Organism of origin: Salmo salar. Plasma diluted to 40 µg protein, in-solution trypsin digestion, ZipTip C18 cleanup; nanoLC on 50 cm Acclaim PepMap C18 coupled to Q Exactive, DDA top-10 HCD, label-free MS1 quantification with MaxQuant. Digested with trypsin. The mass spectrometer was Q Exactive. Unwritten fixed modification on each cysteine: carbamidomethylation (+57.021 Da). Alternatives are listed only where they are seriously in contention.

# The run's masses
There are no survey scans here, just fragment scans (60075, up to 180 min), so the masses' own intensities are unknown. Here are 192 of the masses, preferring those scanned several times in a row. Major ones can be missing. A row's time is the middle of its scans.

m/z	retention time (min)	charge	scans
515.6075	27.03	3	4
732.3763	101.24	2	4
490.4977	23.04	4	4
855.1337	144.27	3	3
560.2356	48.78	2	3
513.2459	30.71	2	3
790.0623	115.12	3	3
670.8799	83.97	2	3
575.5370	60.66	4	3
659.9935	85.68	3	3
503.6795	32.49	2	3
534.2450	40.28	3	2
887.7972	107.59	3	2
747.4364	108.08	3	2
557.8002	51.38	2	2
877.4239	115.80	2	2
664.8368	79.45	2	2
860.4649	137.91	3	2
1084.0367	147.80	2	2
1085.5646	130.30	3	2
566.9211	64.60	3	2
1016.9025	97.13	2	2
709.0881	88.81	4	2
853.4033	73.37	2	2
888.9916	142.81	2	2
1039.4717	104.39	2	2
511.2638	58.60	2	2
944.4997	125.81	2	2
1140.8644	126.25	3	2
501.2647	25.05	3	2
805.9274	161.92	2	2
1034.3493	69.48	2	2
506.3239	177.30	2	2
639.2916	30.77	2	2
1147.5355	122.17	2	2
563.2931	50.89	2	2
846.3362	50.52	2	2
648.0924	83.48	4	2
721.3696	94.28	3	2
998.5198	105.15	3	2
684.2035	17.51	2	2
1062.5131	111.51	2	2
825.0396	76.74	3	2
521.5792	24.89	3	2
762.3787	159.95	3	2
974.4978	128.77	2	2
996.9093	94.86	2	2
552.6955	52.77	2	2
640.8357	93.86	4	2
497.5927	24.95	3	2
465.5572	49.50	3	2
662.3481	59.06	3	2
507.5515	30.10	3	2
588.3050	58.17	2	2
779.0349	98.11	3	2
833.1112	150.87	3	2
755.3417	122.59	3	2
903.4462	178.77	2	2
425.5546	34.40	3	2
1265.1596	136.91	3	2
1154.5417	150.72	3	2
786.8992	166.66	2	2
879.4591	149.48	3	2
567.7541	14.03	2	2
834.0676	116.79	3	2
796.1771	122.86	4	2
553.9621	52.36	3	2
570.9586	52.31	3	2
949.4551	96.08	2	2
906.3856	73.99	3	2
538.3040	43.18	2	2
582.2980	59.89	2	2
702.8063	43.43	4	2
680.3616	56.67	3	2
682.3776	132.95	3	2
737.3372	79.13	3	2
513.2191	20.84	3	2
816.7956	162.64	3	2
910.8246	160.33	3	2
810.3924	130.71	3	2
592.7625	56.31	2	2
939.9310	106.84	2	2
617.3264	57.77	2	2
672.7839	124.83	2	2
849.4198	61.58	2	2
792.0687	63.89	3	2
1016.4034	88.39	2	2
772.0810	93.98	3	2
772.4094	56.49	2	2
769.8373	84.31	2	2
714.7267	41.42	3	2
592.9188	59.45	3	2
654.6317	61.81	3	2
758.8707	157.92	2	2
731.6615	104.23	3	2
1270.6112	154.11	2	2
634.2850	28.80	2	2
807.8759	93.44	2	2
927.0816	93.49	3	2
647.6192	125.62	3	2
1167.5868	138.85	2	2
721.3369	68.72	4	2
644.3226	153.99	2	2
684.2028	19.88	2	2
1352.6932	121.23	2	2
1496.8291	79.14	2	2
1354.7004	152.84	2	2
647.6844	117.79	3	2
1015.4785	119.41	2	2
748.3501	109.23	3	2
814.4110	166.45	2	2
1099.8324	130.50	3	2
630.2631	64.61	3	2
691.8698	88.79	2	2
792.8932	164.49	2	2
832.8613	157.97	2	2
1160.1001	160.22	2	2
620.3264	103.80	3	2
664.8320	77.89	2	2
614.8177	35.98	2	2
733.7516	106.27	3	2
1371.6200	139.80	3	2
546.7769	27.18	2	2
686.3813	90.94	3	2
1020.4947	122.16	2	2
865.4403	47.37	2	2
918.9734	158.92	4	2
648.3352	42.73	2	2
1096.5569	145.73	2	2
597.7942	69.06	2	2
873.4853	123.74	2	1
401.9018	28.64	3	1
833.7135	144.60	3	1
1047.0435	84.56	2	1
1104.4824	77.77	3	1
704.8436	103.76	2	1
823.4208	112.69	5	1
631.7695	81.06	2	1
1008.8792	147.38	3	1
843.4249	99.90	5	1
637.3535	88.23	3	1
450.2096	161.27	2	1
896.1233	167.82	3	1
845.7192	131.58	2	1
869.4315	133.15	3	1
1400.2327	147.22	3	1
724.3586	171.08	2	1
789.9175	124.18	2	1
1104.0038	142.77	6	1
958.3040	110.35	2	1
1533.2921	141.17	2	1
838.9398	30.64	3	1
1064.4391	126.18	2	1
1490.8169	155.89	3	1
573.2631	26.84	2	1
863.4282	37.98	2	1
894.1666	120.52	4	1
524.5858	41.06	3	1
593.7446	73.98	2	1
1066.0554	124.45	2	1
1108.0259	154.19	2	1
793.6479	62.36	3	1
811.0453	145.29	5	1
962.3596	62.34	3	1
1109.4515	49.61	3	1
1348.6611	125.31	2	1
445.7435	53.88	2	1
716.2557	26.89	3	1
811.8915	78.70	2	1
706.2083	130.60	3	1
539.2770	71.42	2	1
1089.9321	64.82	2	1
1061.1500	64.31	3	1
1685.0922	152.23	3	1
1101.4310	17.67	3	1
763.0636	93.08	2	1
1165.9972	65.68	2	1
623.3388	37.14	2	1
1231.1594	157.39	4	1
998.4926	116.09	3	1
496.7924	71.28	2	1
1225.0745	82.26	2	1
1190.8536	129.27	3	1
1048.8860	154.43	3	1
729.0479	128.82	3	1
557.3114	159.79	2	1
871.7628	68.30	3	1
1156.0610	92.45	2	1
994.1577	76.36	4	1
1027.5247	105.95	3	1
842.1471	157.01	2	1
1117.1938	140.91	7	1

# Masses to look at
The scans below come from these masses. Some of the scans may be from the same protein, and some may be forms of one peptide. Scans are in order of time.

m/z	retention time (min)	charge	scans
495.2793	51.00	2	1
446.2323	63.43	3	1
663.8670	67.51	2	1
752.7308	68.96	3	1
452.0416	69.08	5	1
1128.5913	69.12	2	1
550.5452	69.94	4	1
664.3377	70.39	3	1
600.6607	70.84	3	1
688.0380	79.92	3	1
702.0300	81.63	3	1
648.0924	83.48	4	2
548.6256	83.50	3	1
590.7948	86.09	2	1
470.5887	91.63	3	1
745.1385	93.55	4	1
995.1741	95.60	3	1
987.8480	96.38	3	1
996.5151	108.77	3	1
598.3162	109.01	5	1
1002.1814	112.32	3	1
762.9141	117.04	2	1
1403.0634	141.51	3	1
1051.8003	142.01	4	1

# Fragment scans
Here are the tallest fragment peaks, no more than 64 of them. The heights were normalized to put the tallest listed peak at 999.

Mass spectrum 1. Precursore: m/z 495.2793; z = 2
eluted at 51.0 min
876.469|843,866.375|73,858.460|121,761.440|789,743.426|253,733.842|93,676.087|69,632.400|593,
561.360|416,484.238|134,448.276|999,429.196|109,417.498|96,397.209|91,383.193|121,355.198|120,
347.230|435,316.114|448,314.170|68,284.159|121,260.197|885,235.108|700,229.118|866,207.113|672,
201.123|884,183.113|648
Proposed peptide: LDEAITSIK - near certain
Peak assignments:
201.12: a2
229.12: b2
260.20: y2
314.17: internal EAI
316.11: internal DEA
347.23: y3
429.20: b4
448.28: y4
561.36: y5
632.40: y6
743.43: y7-H2O
761.44: y7
858.46: y8-H2O
876.47: y8

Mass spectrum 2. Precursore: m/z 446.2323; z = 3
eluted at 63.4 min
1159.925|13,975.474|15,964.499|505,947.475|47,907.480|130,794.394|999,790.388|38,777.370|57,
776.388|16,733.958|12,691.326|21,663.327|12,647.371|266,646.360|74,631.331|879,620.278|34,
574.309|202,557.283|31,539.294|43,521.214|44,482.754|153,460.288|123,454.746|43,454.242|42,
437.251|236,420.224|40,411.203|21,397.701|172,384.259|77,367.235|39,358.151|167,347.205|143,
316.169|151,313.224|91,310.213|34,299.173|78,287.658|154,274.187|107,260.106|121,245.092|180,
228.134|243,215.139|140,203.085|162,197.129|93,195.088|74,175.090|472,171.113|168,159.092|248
Proposed peptide: MAGLGLYGHYVR - near certain
Peak assignments:
171.11: internal GL
175.09: a2
195.09: internal GH
203.09: b2
228.13: internal GLG
260.11: b3
274.19: y2
287.66: y4++
299.17: internal AGLG
316.17: y5++
358.15: internal YGH
397.70: y6++
420.22: y3-NH3
437.25: y3
454.24: y7++
454.75: y7++ iso1
482.75: y8++
521.21: internal YGHY
539.29: y9++
557.28: y4-NH3
574.31: y4
631.33: y5
777.37: y6-NH3
794.39: y6
907.48: y7
947.48: y8-NH3
964.50: y8

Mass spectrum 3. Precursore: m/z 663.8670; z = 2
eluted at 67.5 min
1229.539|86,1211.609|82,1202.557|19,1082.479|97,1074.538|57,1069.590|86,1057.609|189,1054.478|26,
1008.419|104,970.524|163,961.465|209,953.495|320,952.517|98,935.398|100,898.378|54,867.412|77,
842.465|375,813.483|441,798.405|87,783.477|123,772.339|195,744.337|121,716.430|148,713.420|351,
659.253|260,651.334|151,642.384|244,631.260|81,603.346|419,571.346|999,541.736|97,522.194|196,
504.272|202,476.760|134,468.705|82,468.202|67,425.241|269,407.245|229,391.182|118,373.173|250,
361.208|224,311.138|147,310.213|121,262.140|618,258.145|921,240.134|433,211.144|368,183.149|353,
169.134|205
Proposed peptide: SGLVQEAAPLVDK - near certain
Peak assignments:
183.15: internal PL-CO
211.14: internal PL
240.13: b3-H2O
258.15: b3
262.14: y2
310.21: internal PLV
361.21: y3
425.24: internal PLVD
476.76: y9-H2O++
571.35: y5
642.38: y6
713.42: y7
842.47: y8
952.52: y9-H2O
953.50: y9-NH3
970.52: y9
1069.59: y10

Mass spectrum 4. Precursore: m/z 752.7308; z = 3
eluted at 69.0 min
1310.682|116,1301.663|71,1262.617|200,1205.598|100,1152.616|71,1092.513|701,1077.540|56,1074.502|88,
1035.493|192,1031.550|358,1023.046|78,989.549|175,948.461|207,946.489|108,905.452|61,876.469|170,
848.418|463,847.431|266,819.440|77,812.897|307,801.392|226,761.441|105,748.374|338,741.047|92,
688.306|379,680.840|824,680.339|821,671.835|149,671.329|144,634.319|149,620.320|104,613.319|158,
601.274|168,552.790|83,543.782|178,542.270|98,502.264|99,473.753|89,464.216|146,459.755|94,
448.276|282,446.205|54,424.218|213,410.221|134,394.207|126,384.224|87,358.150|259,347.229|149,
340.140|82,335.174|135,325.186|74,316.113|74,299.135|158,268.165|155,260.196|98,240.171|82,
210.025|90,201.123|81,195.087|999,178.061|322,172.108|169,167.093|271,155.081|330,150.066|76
Relative to scan 1, this peptide measures about 1266.63 Da heavier. Shared peaks include scan 1's y2, y3, y4, y7 and y8.
Proposed peptide: GHYVRPHVGTYLDEAITSIK - near certain
Peak assignments:
167.09: a2
195.09: b2
201.12: internal SI
260.20: y2
316.11: internal DEA
340.14: b3-H2O
347.23: y3
358.15: b3
424.22: b7++
448.28: y4
473.75: b8++
502.26: b9++
543.78: b10-H2O++
552.79: b10++
613.32: b5
634.32: b11++
748.37: b13++
761.44: y7
812.90: b14++
819.44: a7
847.43: b7
848.42: b15++
876.47: y8
989.55: y9
1023.05: y18-NH3++
1031.55: y18++
1152.62: y10
1310.68: y12

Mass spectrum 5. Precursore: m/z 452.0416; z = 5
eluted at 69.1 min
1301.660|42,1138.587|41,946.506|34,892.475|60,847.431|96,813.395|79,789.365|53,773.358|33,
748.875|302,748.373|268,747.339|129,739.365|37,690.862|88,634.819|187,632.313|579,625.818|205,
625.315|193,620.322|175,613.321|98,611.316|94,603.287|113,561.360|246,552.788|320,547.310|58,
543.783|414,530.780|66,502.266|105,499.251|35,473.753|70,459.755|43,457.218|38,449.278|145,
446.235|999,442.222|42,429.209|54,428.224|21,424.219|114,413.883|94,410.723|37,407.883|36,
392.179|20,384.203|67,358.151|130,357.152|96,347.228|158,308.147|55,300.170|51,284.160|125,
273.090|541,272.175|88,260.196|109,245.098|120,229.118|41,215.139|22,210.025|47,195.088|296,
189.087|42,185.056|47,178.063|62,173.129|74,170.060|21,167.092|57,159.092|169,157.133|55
The same neutral mass as scan 4, in a different charge state and at about the same time. The peaks in common include that scan's b7, b7++, b8++, b9++, b10++, b13++, y2 and y3.
Proposed peptide: GHYVRPHVGTYLDEAITSIK - near certain
Peak assignments:
167.09: a2
195.09: b2
260.20: y2
272.18: y5-H2O++
347.23: y3
358.15: b3
392.18: internal YLD
424.22: b7++
457.22: b4
473.75: b8++
499.25: b13+++
502.27: b9++
543.78: b10-H2O++
552.79: b10++
561.36: y5
613.32: b5
625.32: b11-H2O++
625.82: b11-H2O++ iso1
690.86: b12++
739.37: b13-H2O++
748.37: b13++
748.88: b13++ iso1
847.43: b7
946.51: b8

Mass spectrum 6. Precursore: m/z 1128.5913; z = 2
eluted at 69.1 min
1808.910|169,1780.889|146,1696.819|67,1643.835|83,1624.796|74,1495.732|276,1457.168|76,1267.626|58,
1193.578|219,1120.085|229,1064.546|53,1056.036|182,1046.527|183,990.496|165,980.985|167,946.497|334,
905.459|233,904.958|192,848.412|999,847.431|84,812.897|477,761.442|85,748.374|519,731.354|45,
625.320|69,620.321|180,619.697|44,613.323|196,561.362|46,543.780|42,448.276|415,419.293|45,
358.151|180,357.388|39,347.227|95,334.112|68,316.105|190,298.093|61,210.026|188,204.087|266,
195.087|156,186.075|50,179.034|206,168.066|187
The same neutral mass as scan 4, at another charge and at about the same time. Recurring here: scan 4's b5, b7, b13++, b14++, b15++, y3, y4 and y7.
Proposed peptide: GHYVRPHVGTYLDEAITSIK - near certain
Peak assignments:
195.09: b2
347.23: y3
358.15: b3
448.28: y4
543.78: b10-H2O++
561.36: y5
613.32: b5
625.32: b11-H2O++
748.37: b13++
761.44: y7
812.90: b14++
847.43: b7
848.41: b15++
904.96: b16++
905.46: b16++ iso1
946.50: b8
990.50: b18-NH3++
1046.53: b19-H2O++
1120.09: prec-NH3++
1267.63: b11
1495.73: b13
1624.80: b14
1808.91: b16

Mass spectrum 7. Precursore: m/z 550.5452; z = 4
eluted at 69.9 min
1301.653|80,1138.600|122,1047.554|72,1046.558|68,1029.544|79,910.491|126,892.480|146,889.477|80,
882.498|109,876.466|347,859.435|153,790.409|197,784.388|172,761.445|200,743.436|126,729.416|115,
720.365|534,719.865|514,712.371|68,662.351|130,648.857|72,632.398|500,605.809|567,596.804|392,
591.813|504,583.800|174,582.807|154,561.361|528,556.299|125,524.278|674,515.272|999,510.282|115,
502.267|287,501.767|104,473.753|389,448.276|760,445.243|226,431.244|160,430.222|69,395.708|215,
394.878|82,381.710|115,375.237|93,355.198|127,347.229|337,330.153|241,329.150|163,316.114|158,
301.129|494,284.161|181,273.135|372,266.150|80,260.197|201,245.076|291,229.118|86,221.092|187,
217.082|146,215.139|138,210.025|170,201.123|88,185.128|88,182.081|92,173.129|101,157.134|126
Against scan 6, this peptide measures about 57.02 Da lighter. The peaks in common include that scan's y3, y4, y5 and y7. Shifted by that mass, divided by the ion's charge: scan 6's b3 to 301.13 (b2 here), b5 to 556.30 (b4 here), b7 to 790.41 (b6 here), b8 to 889.48 (b7 here), b13++ to 719.87 (b12++ here).
Proposed peptide: HYVRPHVGTYLDEAITSIK - near certain
Peak assignments:
157.13: internal AI-CO
173.13: internal SI-CO
185.13: internal AI
201.12: internal SI
215.14: internal IT
217.08: internal DE-CO
229.12: internal LD
245.08: internal DE
260.20: y2
273.14: a2
301.13: b2
316.11: internal DEA
347.23: y3
395.71: b6++
430.22: y8-NH3++
445.24: b7++
448.28: y4
473.75: b8++
515.27: b9-H2O++
524.28: b9++
556.30: b4
561.36: y5
596.80: b10-H2O++
605.81: b10++
632.40: y6
662.35: b11++
719.87: b12++
720.37: b12++ iso1
743.44: y7-H2O
761.45: y7
784.39: b13++
790.41: b6
859.44: y8-NH3
876.47: y8
889.48: b7
1029.54: b9-H2O
1047.55: b9

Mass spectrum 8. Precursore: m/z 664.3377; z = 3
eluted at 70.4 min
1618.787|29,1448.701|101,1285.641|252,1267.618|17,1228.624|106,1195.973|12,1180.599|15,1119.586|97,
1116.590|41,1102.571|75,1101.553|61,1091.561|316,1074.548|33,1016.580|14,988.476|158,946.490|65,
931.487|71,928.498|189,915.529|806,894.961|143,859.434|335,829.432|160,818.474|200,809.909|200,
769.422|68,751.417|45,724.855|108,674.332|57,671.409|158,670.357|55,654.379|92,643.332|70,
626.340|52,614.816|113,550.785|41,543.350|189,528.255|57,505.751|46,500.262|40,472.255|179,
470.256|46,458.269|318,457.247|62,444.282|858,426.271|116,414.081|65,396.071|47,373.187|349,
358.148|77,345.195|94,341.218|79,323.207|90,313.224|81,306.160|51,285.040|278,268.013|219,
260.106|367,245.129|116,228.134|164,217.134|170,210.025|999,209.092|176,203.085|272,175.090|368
Against scan 2, this peptide measures about 654.32 Da heavier. Recurring here: that scan's b2 and b3. Shifted by that mass, divided by the ion's charge: that scan's y2 to 928.50 (y8 here), y3 to 1091.56 (y9 here), y4 to 1228.62 (y10 here), y4++ to 614.82 (y10++ here), y5 to 1285.64 (y11 here).
Proposed peptide: MAGLGLYGHYVRPHVGTY - near certain
Peak assignments:
175.09: a2
203.09: b2
228.13: internal GLG
260.11: b3
341.22: internal GLGL
345.20: a4
358.15: internal YGH
373.19: b4
614.82: y10++
643.33: y11++
724.86: y12++
809.91: y14++
829.43: y7
894.96: y16++
928.50: y8
1091.56: y9
1228.62: y10
1267.62: y11-H2O
1285.64: y11
1448.70: y12

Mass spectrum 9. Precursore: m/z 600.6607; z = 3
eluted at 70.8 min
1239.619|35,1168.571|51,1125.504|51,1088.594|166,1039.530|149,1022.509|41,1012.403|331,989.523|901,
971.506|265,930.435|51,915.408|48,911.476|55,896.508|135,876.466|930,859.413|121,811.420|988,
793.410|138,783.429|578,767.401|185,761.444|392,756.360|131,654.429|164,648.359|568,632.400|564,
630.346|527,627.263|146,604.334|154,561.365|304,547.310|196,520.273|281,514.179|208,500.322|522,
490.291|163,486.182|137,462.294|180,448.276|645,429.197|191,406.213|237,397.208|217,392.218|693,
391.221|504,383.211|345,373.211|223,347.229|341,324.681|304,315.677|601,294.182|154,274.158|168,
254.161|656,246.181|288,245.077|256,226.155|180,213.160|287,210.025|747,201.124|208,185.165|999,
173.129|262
Relative to scan 7, this peptide measures about 399.19 Da lighter. The peaks in common include scan 7's y3, y4, y5, y6, y7 and y8. Shifted by that mass, divided by the ion's charge: scan 7's b6 to 391.22 (b3 here), b7 to 490.29 (b4 here), b8++ to 274.16 (b5++ here), b9 to 648.36 (b6 here), b9++ to 324.68 (b6++ here).
Proposed peptide: RPHVGTYLDEAITSIK - near certain
Peak assignments:
173.13: internal SI-CO
201.12: internal SI
245.08: internal DE
254.16: b2
274.16: b5++
315.68: b6-H2O++
324.68: b6++
347.23: y3
373.21: b3-H2O
391.22: b3
397.21: b7-H2O++
406.21: b7++
429.20: internal LDEA
448.28: y4
462.29: a4
490.29: b4
520.27: b9++
547.31: b5
561.37: y5
630.35: b6-H2O
632.40: y6
648.36: b6
761.44: y7
783.43: a7
793.41: b7-H2O
811.42: b7
876.47: y8
1022.51: b9-NH3
1039.53: b9
1168.57: b10
1239.62: b11

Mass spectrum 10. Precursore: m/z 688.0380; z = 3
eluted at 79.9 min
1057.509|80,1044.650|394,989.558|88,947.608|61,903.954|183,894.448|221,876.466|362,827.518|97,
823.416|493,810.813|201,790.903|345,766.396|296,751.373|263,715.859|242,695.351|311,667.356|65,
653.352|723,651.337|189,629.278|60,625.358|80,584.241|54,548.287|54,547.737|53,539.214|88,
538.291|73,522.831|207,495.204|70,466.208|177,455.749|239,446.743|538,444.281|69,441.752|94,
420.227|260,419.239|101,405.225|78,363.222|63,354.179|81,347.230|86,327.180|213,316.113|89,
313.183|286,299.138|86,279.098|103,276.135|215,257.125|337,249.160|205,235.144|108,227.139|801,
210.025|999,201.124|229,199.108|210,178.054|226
Compared with scan 7, this peptide measures about 137.06 Da lighter. Recurring here: that scan's y3 and y8. Shifted by that mass, divided by the ion's charge: scan 7's b4 to 419.24 (b3 here), b6 to 653.35 (b5 here), b6++ to 327.18 (b5++ here), b8++ to 405.23 (b7++ here), b9++ to 455.75 (b8++ here).
Proposed peptide: YVRPHVGTYLDEAITSIK - near certain
Peak assignments:
235.14: a2
316.11: internal DEA
327.18: b5++
347.23: y3
405.23: b7++
419.24: b3
446.74: b8-H2O++
455.75: b8++
625.36: a5
651.34: b11++
653.35: b5
715.86: b12++
751.37: b13++
876.47: y8
989.56: y9

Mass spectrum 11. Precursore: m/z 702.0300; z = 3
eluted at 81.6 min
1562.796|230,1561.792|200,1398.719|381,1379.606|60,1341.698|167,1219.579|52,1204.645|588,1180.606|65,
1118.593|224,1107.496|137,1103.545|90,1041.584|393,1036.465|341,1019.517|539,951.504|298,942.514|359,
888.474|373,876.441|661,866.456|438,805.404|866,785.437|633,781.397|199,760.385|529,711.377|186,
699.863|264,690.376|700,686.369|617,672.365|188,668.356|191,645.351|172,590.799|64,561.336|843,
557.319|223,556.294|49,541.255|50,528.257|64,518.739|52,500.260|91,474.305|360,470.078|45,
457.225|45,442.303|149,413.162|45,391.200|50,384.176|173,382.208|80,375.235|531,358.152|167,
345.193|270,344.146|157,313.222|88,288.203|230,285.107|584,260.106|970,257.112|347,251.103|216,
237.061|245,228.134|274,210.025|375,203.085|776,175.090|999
Compared with scan 8, this peptide measures about 113.08 Da heavier. Recurring here: scan 8's b2 and b3. Moved by the same mass: that scan's y7 to 942.51 (y8 here), y8 to 1041.58 (y9 here), y9 to 1204.65 (y10 here), y10 to 1341.70 (y11 here), y11 to 1398.72 (y12 here).
Proposed peptide: MAGLGLYGHYVRPHVGTYL - near certain
Peak assignments:
175.09: a2
203.09: b2
228.13: internal GLG
260.11: b3
358.15: internal YGH
391.20: internal GLYG
556.29: internal HYVR
699.86: y12++
781.40: y13++
866.46: y15++
942.51: y8
951.50: y17++
1041.58: y9
1204.65: y10
1341.70: y11
1398.72: y12
1561.79: y13
1562.80: y13 iso1

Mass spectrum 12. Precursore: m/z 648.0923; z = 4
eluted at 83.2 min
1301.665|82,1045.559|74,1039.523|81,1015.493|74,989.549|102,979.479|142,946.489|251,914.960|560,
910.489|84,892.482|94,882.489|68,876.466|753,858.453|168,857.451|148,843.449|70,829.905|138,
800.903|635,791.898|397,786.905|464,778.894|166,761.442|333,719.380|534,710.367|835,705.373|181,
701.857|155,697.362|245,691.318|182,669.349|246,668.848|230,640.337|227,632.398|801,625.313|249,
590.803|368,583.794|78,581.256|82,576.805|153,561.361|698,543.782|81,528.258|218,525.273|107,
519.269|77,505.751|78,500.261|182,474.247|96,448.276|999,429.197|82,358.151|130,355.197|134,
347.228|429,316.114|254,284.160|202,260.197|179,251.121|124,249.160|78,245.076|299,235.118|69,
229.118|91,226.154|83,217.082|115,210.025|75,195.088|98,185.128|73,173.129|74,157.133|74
Relative to scan 5, this peptide measures about 333.17 Da heavier. Recurring here: that scan's y2, y3 and y5. Shifted by that mass, divided by the ion's charge: scan 5's b2 to 528.26 (b5 here), b3 to 691.32 (b6 here), b5 to 946.49 (b8 here), b7++ to 590.80 (b10++ here), b8++ to 640.34 (b11++ here).
Proposed peptide: GLYGHYVRPHVGTYLDEAITSIK - near certain
Peak assignments:
157.13: internal AI-CO
185.13: internal AI
195.09: internal GH
217.08: internal DE-CO
229.12: internal LD
235.12: internal PH
245.08: internal DE
260.20: y2
316.11: internal DEA
347.23: y3
358.15: internal YGH
429.20: internal LDEA
448.28: y4
500.26: a5
528.26: b5
561.36: y5
576.81: y10++
590.80: b10++
632.40: y6
640.34: b11++
668.85: b12++
669.35: b12++ iso1
691.32: b6
705.37: y13++
710.37: b13-H2O++
761.44: y7
791.90: b14-H2O++
800.90: b14++
857.45: b15++
858.45: y8-H2O
876.47: y8
914.96: b16++
946.49: b8
979.48: b17++
989.55: y9

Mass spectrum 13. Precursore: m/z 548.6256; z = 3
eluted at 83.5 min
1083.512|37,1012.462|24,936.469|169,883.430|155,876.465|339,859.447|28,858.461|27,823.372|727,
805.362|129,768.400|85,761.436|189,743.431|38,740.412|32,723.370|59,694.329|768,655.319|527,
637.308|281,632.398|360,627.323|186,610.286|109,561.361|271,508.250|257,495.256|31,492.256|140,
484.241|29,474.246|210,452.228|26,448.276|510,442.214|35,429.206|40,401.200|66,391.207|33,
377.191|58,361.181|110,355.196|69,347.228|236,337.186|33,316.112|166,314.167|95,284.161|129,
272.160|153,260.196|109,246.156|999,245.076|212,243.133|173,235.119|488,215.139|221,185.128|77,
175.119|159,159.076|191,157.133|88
Against scan 9, the neutral mass is about 156.11 Da lighter. Recurring here: scan 9's y3, y4, y5, y6, y7 and y8. Moved by the same mass: that scan's b3 to 235.12 (b2 here), b5 to 391.21 (b4 here), b6 to 492.26 (b5 here), b7 to 655.32 (b6 here), b9 to 883.43 (b8 here).
Proposed peptide: PHVGTYLDEAITSIK - near certain
Peak assignments:
157.13: internal AI-CO
159.08: internal GT
185.13: internal AI
215.14: internal IT
235.12: b2
245.08: internal DE
260.20: y2
316.11: internal DEA
347.23: y3
391.21: b4
442.21: b8++
448.28: y4
474.25: b5-H2O
492.26: b5
561.36: y5
627.32: y11++
632.40: y6
637.31: b6-H2O
655.32: b6
740.41: a7
743.43: y7-H2O
761.44: y7
768.40: b7
858.46: y8-H2O
859.45: y8-NH3
876.47: y8
883.43: b8
1012.46: b9
1083.51: b10

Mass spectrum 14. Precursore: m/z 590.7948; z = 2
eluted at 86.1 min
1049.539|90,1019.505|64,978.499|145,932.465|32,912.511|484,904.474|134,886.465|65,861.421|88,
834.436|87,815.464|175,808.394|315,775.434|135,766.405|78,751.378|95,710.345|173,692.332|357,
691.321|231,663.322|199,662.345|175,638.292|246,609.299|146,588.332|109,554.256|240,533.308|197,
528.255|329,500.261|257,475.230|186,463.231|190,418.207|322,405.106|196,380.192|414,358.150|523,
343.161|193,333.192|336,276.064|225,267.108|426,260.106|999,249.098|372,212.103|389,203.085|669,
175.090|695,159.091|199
Compared with scan 2, this peptide measures about 156.10 Da lighter. The peaks in common include that scan's b2 and b3. Moved by the same mass: that scan's y4 to 418.21 (y3 here), y5 to 475.23 (y4 here), y6 to 638.29 (y5 here), y7 to 751.38 (y6 here), y8 to 808.39 (y7 here).
Proposed peptide: MAGLGLYGHYV - near certain
Peak assignments:
175.09: a2
203.09: b2
260.11: b3
358.15: internal YGH
418.21: y3
475.23: y4
638.29: y5
751.38: y6
808.39: y7
978.50: y9
1049.54: y10

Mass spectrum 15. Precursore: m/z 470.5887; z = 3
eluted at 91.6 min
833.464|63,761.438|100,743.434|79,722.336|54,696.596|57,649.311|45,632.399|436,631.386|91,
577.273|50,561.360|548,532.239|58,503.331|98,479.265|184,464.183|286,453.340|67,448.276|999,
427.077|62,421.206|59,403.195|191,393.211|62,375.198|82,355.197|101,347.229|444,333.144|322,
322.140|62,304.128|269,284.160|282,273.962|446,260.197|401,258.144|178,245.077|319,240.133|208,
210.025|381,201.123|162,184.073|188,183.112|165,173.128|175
Relative to scan 13, this peptide measures about 234.11 Da lighter. Recurring here: that scan's y2, y3, y4, y5, y6 and y7. Moved by the same mass: that scan's b5 to 258.14 (b3 here), b6 to 421.21 (b4 here).
Proposed peptide: VGTYLDEAITSIK - near certain
Peak assignments:
173.13: internal SI-CO
183.11: internal SI-H2O
201.12: internal SI
240.13: b3-H2O
245.08: internal DE
258.14: b3
260.20: y2
304.13: internal GTY-H2O
322.14: internal GTY
347.23: y3
393.21: a4
403.20: b4-H2O
421.21: b4
448.28: y4
561.36: y5
632.40: y6
743.43: y7-H2O
761.44: y7

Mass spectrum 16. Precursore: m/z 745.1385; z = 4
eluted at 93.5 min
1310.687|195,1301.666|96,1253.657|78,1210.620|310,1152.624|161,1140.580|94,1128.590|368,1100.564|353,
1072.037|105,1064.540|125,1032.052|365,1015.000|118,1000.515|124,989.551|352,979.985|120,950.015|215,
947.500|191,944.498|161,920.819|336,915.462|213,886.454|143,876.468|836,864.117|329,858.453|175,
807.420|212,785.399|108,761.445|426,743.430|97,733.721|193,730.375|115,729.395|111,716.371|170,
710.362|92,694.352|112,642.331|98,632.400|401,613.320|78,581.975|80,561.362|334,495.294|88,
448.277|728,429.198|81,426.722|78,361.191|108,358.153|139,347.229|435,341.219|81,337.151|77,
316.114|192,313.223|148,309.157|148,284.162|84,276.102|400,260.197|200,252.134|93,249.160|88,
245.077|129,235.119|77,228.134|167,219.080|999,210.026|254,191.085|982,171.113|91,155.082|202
Relative to scan 12, this peptide measures about 388.18 Da heavier. Recurring here: that scan's y2, y3, y4, y5, y6, y7, y8 and y9.
Proposed peptide: M[Oxidation]AGLGLYGHYVRPHVGTYLDEAITSIK - near certain
Peak assignments:
155.08: b2-CH4SO
171.11: internal GL
191.09: a2
219.08: b2
228.13: internal GLG
235.12: internal PH
245.08: internal DE
260.20: y2
276.10: b3
316.11: internal DEA
341.22: internal GLGL
347.23: y3
358.15: internal YGH
429.20: internal LDEA
448.28: y4
495.29: b6-CH4SO
561.36: y5
632.40: y6
716.37: b13++
733.72: y19+++
743.43: y7-H2O
761.45: y7
858.45: y8-H2O
876.47: y8
950.02: y17++
989.55: y9
1128.59: y20++
1152.62: y10
1253.66: y11
1310.69: y12

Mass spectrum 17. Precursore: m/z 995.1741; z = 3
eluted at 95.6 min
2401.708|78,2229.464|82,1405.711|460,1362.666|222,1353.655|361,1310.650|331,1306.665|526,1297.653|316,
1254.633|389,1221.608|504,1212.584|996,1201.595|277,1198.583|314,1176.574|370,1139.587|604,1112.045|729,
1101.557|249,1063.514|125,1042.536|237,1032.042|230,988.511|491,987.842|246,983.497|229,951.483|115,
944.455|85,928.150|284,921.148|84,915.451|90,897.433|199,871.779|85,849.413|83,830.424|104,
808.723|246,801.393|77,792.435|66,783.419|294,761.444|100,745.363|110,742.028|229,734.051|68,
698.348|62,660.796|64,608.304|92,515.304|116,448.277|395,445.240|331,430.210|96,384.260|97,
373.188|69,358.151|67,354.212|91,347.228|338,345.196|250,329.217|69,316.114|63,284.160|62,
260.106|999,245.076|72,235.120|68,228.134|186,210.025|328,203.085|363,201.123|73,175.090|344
Proposed peptide: MAGLGLYGHYVRPHVGTYLDEAITSIK with a sodium ion in place of a proton (+21.982 Da) (unlocalised) - toss-up
Peak assignments:
175.09: a2
201.12: internal SI
203.09: b2
228.13: internal GLG
235.12: internal PH
260.11: b3
329.22: y3-H2O
345.20: a4
347.23: y3
358.15: internal YGH
373.19: b4
430.21: b5
448.28: y4
745.36: b8-H2O
761.44: y7
1042.54: y18++
1063.51: b10
1112.05: b20++
1139.59: y20++
1176.57: b21++
1212.58: y21-NH3++
1297.65: y23-NH3++
1310.65: b24-NH3++
1353.66: b25-H2O++
1362.67: b25++

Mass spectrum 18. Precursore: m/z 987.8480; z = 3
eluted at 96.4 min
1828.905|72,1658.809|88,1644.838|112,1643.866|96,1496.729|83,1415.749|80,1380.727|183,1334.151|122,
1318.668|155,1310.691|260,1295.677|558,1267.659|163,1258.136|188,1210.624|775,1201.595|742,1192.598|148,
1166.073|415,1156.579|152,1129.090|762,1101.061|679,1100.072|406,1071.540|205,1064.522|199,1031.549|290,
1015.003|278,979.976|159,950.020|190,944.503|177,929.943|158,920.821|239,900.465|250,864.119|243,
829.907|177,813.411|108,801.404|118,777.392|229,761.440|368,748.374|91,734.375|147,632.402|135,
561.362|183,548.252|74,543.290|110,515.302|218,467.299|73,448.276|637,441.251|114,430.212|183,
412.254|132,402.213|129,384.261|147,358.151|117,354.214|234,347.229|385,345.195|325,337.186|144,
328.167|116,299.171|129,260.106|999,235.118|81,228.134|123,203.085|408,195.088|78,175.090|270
Compared with scan 16, this peptide measures about 16.00 Da lighter. The peaks in common include that scan's y3, y4, y5, y6, y7, y12 and y17++. Shifted by that mass: scan 16's b3 to 260.11.
Proposed peptide: MAGLGLYGHYVRPHVGTYLDEAITSIK - near certain
Peak assignments:
175.09: a2
195.09: internal GH
203.09: b2
228.13: internal GLG
235.12: internal PH
260.11: b3
299.17: internal AGLG
347.23: y3
358.15: internal YGH
430.21: b5
448.28: y4
515.30: a6
543.29: b6
561.36: y5
632.40: y6
761.44: y7
950.02: y17++
1031.55: y18++
1100.07: y19++
1101.06: b20++
1156.58: b21-H2O++
1201.60: y21-NH3++
1258.14: y22-NH3++
1310.69: y12
1318.67: b12
1643.87: y15

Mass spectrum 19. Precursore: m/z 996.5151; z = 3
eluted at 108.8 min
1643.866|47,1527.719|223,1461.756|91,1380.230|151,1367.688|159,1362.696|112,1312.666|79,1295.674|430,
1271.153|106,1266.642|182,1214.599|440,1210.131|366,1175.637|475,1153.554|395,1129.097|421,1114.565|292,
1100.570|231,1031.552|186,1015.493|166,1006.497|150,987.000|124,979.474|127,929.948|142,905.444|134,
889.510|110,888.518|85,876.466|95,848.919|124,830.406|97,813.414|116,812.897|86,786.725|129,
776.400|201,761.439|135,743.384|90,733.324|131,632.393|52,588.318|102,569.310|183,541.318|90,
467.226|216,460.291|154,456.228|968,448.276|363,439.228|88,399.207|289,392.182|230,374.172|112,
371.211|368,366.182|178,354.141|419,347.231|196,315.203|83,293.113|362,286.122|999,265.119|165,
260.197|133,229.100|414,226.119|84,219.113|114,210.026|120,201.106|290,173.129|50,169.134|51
Relative to scan 18, the neutral mass is about 26.00 Da heavier. Recurring here: scan 18's y3, y4, y6, y7, y15 and y18++.
Proposed peptide: [Delta:H(2)C(2)]-MAGLGLYGHYVRPHVGTYLDEAITSIK - very likely
Peak assignments:
201.11: a2
229.10: b2
260.20: y2
286.12: b3
347.23: y3
371.21: a4
392.18: internal YLD
399.21: b4
448.28: y4
456.23: b5
541.32: a6
569.31: b6
632.39: y6
761.44: y7
876.47: y8
1031.55: y18++
1210.13: y21++
1380.23: y25++
1643.87: y15

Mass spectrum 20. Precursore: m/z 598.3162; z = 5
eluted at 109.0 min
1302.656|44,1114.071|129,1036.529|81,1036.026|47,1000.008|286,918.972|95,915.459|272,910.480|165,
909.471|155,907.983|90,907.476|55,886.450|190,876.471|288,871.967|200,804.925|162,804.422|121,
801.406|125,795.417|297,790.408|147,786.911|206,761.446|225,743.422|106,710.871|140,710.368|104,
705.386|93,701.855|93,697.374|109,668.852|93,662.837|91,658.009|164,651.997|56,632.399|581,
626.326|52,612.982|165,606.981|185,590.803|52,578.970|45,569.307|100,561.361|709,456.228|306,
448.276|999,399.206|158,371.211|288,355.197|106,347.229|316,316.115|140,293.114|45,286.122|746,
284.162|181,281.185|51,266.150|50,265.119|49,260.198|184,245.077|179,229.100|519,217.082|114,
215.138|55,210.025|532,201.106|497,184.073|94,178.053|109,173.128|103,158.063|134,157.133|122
The same neutral mass as scan 19, in a different charge state and at about the same time. Recurring here: scan 19's b5, b6, y2, y3, y4, y6, y7 and y8.
Proposed peptide: [Delta:H(2)C(2)]-MAGLGLYGHYVRPHVGTYLDEAITSIK - very likely
Peak assignments:
158.06: b1
201.11: a2
215.14: internal IT
217.08: internal DE-CO
229.10: b2
245.08: internal DE
260.20: y2
265.12: internal TY
281.19: y5++
286.12: b3
316.12: internal DEA
347.23: y3
371.21: a4
399.21: b4
448.28: y4
456.23: b5
561.36: y5
569.31: b6
578.97: b16+++
632.40: y6
705.39: y13++
743.42: y7-H2O
761.45: y7
876.47: y8
909.47: b17-H2O++
1000.01: b18++
1114.07: b20++

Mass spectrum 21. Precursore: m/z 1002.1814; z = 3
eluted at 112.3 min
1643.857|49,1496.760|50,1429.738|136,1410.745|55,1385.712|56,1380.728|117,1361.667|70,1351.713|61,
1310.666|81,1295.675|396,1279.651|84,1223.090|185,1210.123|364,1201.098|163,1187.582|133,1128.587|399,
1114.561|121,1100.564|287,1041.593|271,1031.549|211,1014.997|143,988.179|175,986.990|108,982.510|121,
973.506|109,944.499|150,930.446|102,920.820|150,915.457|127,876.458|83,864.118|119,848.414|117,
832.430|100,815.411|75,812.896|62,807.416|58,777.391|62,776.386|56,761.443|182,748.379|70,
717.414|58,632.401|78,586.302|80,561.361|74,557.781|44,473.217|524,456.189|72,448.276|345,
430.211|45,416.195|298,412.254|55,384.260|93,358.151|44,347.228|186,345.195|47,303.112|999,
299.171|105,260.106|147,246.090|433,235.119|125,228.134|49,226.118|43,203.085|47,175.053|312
Against scan 18, the neutral mass is about 43.00 Da heavier. Recurring here: scan 18's y3, y4, y5, y6, y7, y12, y15 and y18++. Moved by the same mass: scan 18's b2 to 246.09, b3 to 303.11, b5 to 473.22, b6 to 586.30, b12 to 1361.67.
Proposed peptide: [Carbamyl]-MAGLGLYGHYVRPHVGTYLDEAITSIK - very likely
Peak assignments:
175.05: b1
228.13: internal GLG
235.12: internal PH
246.09: b2
299.17: internal AGLG
303.11: b3
347.23: y3
358.15: internal YGH
416.20: b4
448.28: y4
473.22: b5
561.36: y5
586.30: b6
632.40: y6
761.44: y7
876.46: y8
1031.55: y18++
1128.59: y20++
1210.12: y21++
1310.67: y12
1351.71: y24++
1361.67: b12
1643.86: y15

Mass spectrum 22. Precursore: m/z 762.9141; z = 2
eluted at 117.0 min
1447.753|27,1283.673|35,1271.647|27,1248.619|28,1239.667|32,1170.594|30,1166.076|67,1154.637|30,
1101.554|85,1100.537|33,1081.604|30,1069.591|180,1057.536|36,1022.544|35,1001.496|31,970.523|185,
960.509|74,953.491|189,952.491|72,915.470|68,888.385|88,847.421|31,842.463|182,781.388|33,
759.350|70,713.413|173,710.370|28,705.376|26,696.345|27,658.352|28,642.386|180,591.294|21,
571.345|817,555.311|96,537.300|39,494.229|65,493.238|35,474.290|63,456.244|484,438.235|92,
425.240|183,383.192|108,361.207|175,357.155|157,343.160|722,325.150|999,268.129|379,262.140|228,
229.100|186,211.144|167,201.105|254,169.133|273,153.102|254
Against scan 3, the neutral mass is about 198.09 Da heavier. Shared peaks include that scan's y2, y3, y5, y6, y7, y8, y9 and y10. Moved by the same mass: scan 3's b3 to 456.24 (b5 here).
Proposed peptide: [Formyl]-IGSGLVQEAAPLVDK - very likely
Peak assignments:
211.14: internal PL
262.14: y2
268.13: b3-H2O
325.15: b4-H2O
343.16: b4
361.21: y3
425.24: internal PLVD
438.24: b5-H2O
456.24: b5
474.29: y4
537.30: b6-H2O
555.31: b6
571.35: y5
642.39: y6
713.41: y7
842.46: y8
953.49: y9-NH3
970.52: y9
1069.59: y10

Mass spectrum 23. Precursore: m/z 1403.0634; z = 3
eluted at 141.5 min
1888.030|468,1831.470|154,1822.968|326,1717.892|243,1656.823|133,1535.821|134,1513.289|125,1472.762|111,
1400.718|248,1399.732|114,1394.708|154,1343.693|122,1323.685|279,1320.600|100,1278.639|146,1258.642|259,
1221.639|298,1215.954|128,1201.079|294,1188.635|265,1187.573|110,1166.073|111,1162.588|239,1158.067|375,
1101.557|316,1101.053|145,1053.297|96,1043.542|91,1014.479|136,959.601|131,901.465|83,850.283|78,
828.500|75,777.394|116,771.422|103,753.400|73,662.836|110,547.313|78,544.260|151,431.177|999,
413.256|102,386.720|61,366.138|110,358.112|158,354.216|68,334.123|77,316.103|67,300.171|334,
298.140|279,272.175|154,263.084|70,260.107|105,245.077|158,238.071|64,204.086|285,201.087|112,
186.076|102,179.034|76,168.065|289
Proposed peptide: MAGLGLYGHYVRPHVGTYLDEAITSIKVYLDKVLPAED as its M+3 isotope - very likely
Peak assignments:
245.08: y2-H2O
260.11: b3
263.08: y2
298.14: internal PAE
334.12: y3
431.18: y4
544.26: y5
753.40: y7-H2O
771.42: y7
1043.54: b19++
1101.05: b20++
1101.56: b20++ iso1
1162.59: b11
1201.08: b22++
1513.29: b28-NH3++
1822.97: y32-NH3++
1831.47: y32++

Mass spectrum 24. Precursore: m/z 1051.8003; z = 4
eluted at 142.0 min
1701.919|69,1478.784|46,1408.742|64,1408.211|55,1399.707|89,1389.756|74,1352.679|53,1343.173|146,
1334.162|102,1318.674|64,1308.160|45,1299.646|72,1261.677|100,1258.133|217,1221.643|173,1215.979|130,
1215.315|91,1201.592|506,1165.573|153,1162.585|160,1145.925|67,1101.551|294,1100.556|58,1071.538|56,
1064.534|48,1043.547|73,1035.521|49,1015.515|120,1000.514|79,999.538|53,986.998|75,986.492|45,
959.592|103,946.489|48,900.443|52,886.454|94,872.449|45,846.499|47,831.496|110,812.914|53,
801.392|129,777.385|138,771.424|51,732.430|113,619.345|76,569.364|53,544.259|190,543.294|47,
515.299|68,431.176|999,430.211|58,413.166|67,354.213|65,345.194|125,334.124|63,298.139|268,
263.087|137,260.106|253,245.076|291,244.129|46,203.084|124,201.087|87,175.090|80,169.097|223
Relative to scan 18, this peptide measures about 1242.65 Da heavier. Shared peaks include scan 18's b2, b3, b5, b6 and b12.
Proposed peptide: MAGLGLYGHYVRPHVGTYLDEAITSIKVYLDKVLPAED - near certain
Peak assignments:
169.10: internal PA
175.09: a2
201.09: internal EA
203.08: b2
244.13: internal DK
245.08: y2-H2O
260.11: b3
263.09: y2
298.14: internal PAE
334.12: y3
413.17: y4-H2O
430.21: b5
431.18: y4
515.30: a6
543.29: b6
544.26: y5
771.42: y7
777.39: b21+++
872.45: b24+++
886.45: y8
900.44: b9
987.00: b18++
999.54: y9
1043.55: b19++
1162.59: b11
1165.57: b21++
1261.68: y11
1299.65: b24-NH3++
1308.16: b24++
1318.67: b12
1343.17: b25-NH3++
1389.76: y12
1399.71: b26-NH3++
1408.21: b26++

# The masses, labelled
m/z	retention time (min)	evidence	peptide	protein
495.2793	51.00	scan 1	LDEAITSIK	apoa2
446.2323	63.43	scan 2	MAGLGLYGHYVR	apoa2
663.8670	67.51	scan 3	SGLVQEAAPLVDK	apoa2
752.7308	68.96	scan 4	GHYVRPHVGTYLDEAITSIK	apoa2
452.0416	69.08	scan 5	GHYVRPHVGTYLDEAITSIK	apoa2
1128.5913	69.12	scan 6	GHYVRPHVGTYLDEAITSIK	apoa2
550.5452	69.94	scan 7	HYVRPHVGTYLDEAITSIK	apoa2
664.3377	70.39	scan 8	MAGLGLYGHYVRPHVGTY	apoa2
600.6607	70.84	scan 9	RPHVGTYLDEAITSIK	apoa2
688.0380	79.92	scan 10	YVRPHVGTYLDEAITSIK	apoa2
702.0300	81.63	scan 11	MAGLGLYGHYVRPHVGTYL	apoa2
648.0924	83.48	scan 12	GLYGHYVRPHVGTYLDEAITSIK	apoa2
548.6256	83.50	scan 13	PHVGTYLDEAITSIK	apoa2
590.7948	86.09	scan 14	MAGLGLYGHYV	apoa2
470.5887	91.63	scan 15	VGTYLDEAITSIK	apoa2
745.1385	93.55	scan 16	M[Oxidation]AGLGLYGHYVRPHVGTYLDEAITSIK	apoa2
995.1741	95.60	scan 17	MAGLGLYGHYVRPHVGTYLDEAITSIK, carrying a sodium ion in place of a proton (+21.982 Da) at an undetermined site (only a guess)	apoa2, if the peptide is right
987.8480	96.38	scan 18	MAGLGLYGHYVRPHVGTYLDEAITSIK	apoa2
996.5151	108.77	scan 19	[Delta:H(2)C(2)]-MAGLGLYGHYVRPHVGTYLDEAITSIK	apoa2
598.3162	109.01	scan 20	[Delta:H(2)C(2)]-MAGLGLYGHYVRPHVGTYLDEAITSIK	apoa2
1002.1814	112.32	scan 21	[Carbamyl]-MAGLGLYGHYVRPHVGTYLDEAITSIK	apoa2
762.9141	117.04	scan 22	[Formyl]-IGSGLVQEAAPLVDK	apoa2
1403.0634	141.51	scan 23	MAGLGLYGHYVRPHVGTYLDEAITSIKVYLDKVLPAED as its M+3 isotope	apoa2
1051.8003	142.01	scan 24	MAGLGLYGHYVRPHVGTYLDEAITSIKVYLDKVLPAED	apoa2

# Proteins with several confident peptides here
- Scans 1, 2, 3, 4, 5, 6, 7, 8, 9, 10, 11, 12, 13, 14, 15, 16, 18, 19, 20, 21, 22, 23 and 24: 16 peptides of Apolipoprotein A-II (apoa2, A0A1S3N7Q2). These scans cover residues 89-103 and 106-143 of its 143 residues. Scan 17 may belong here too.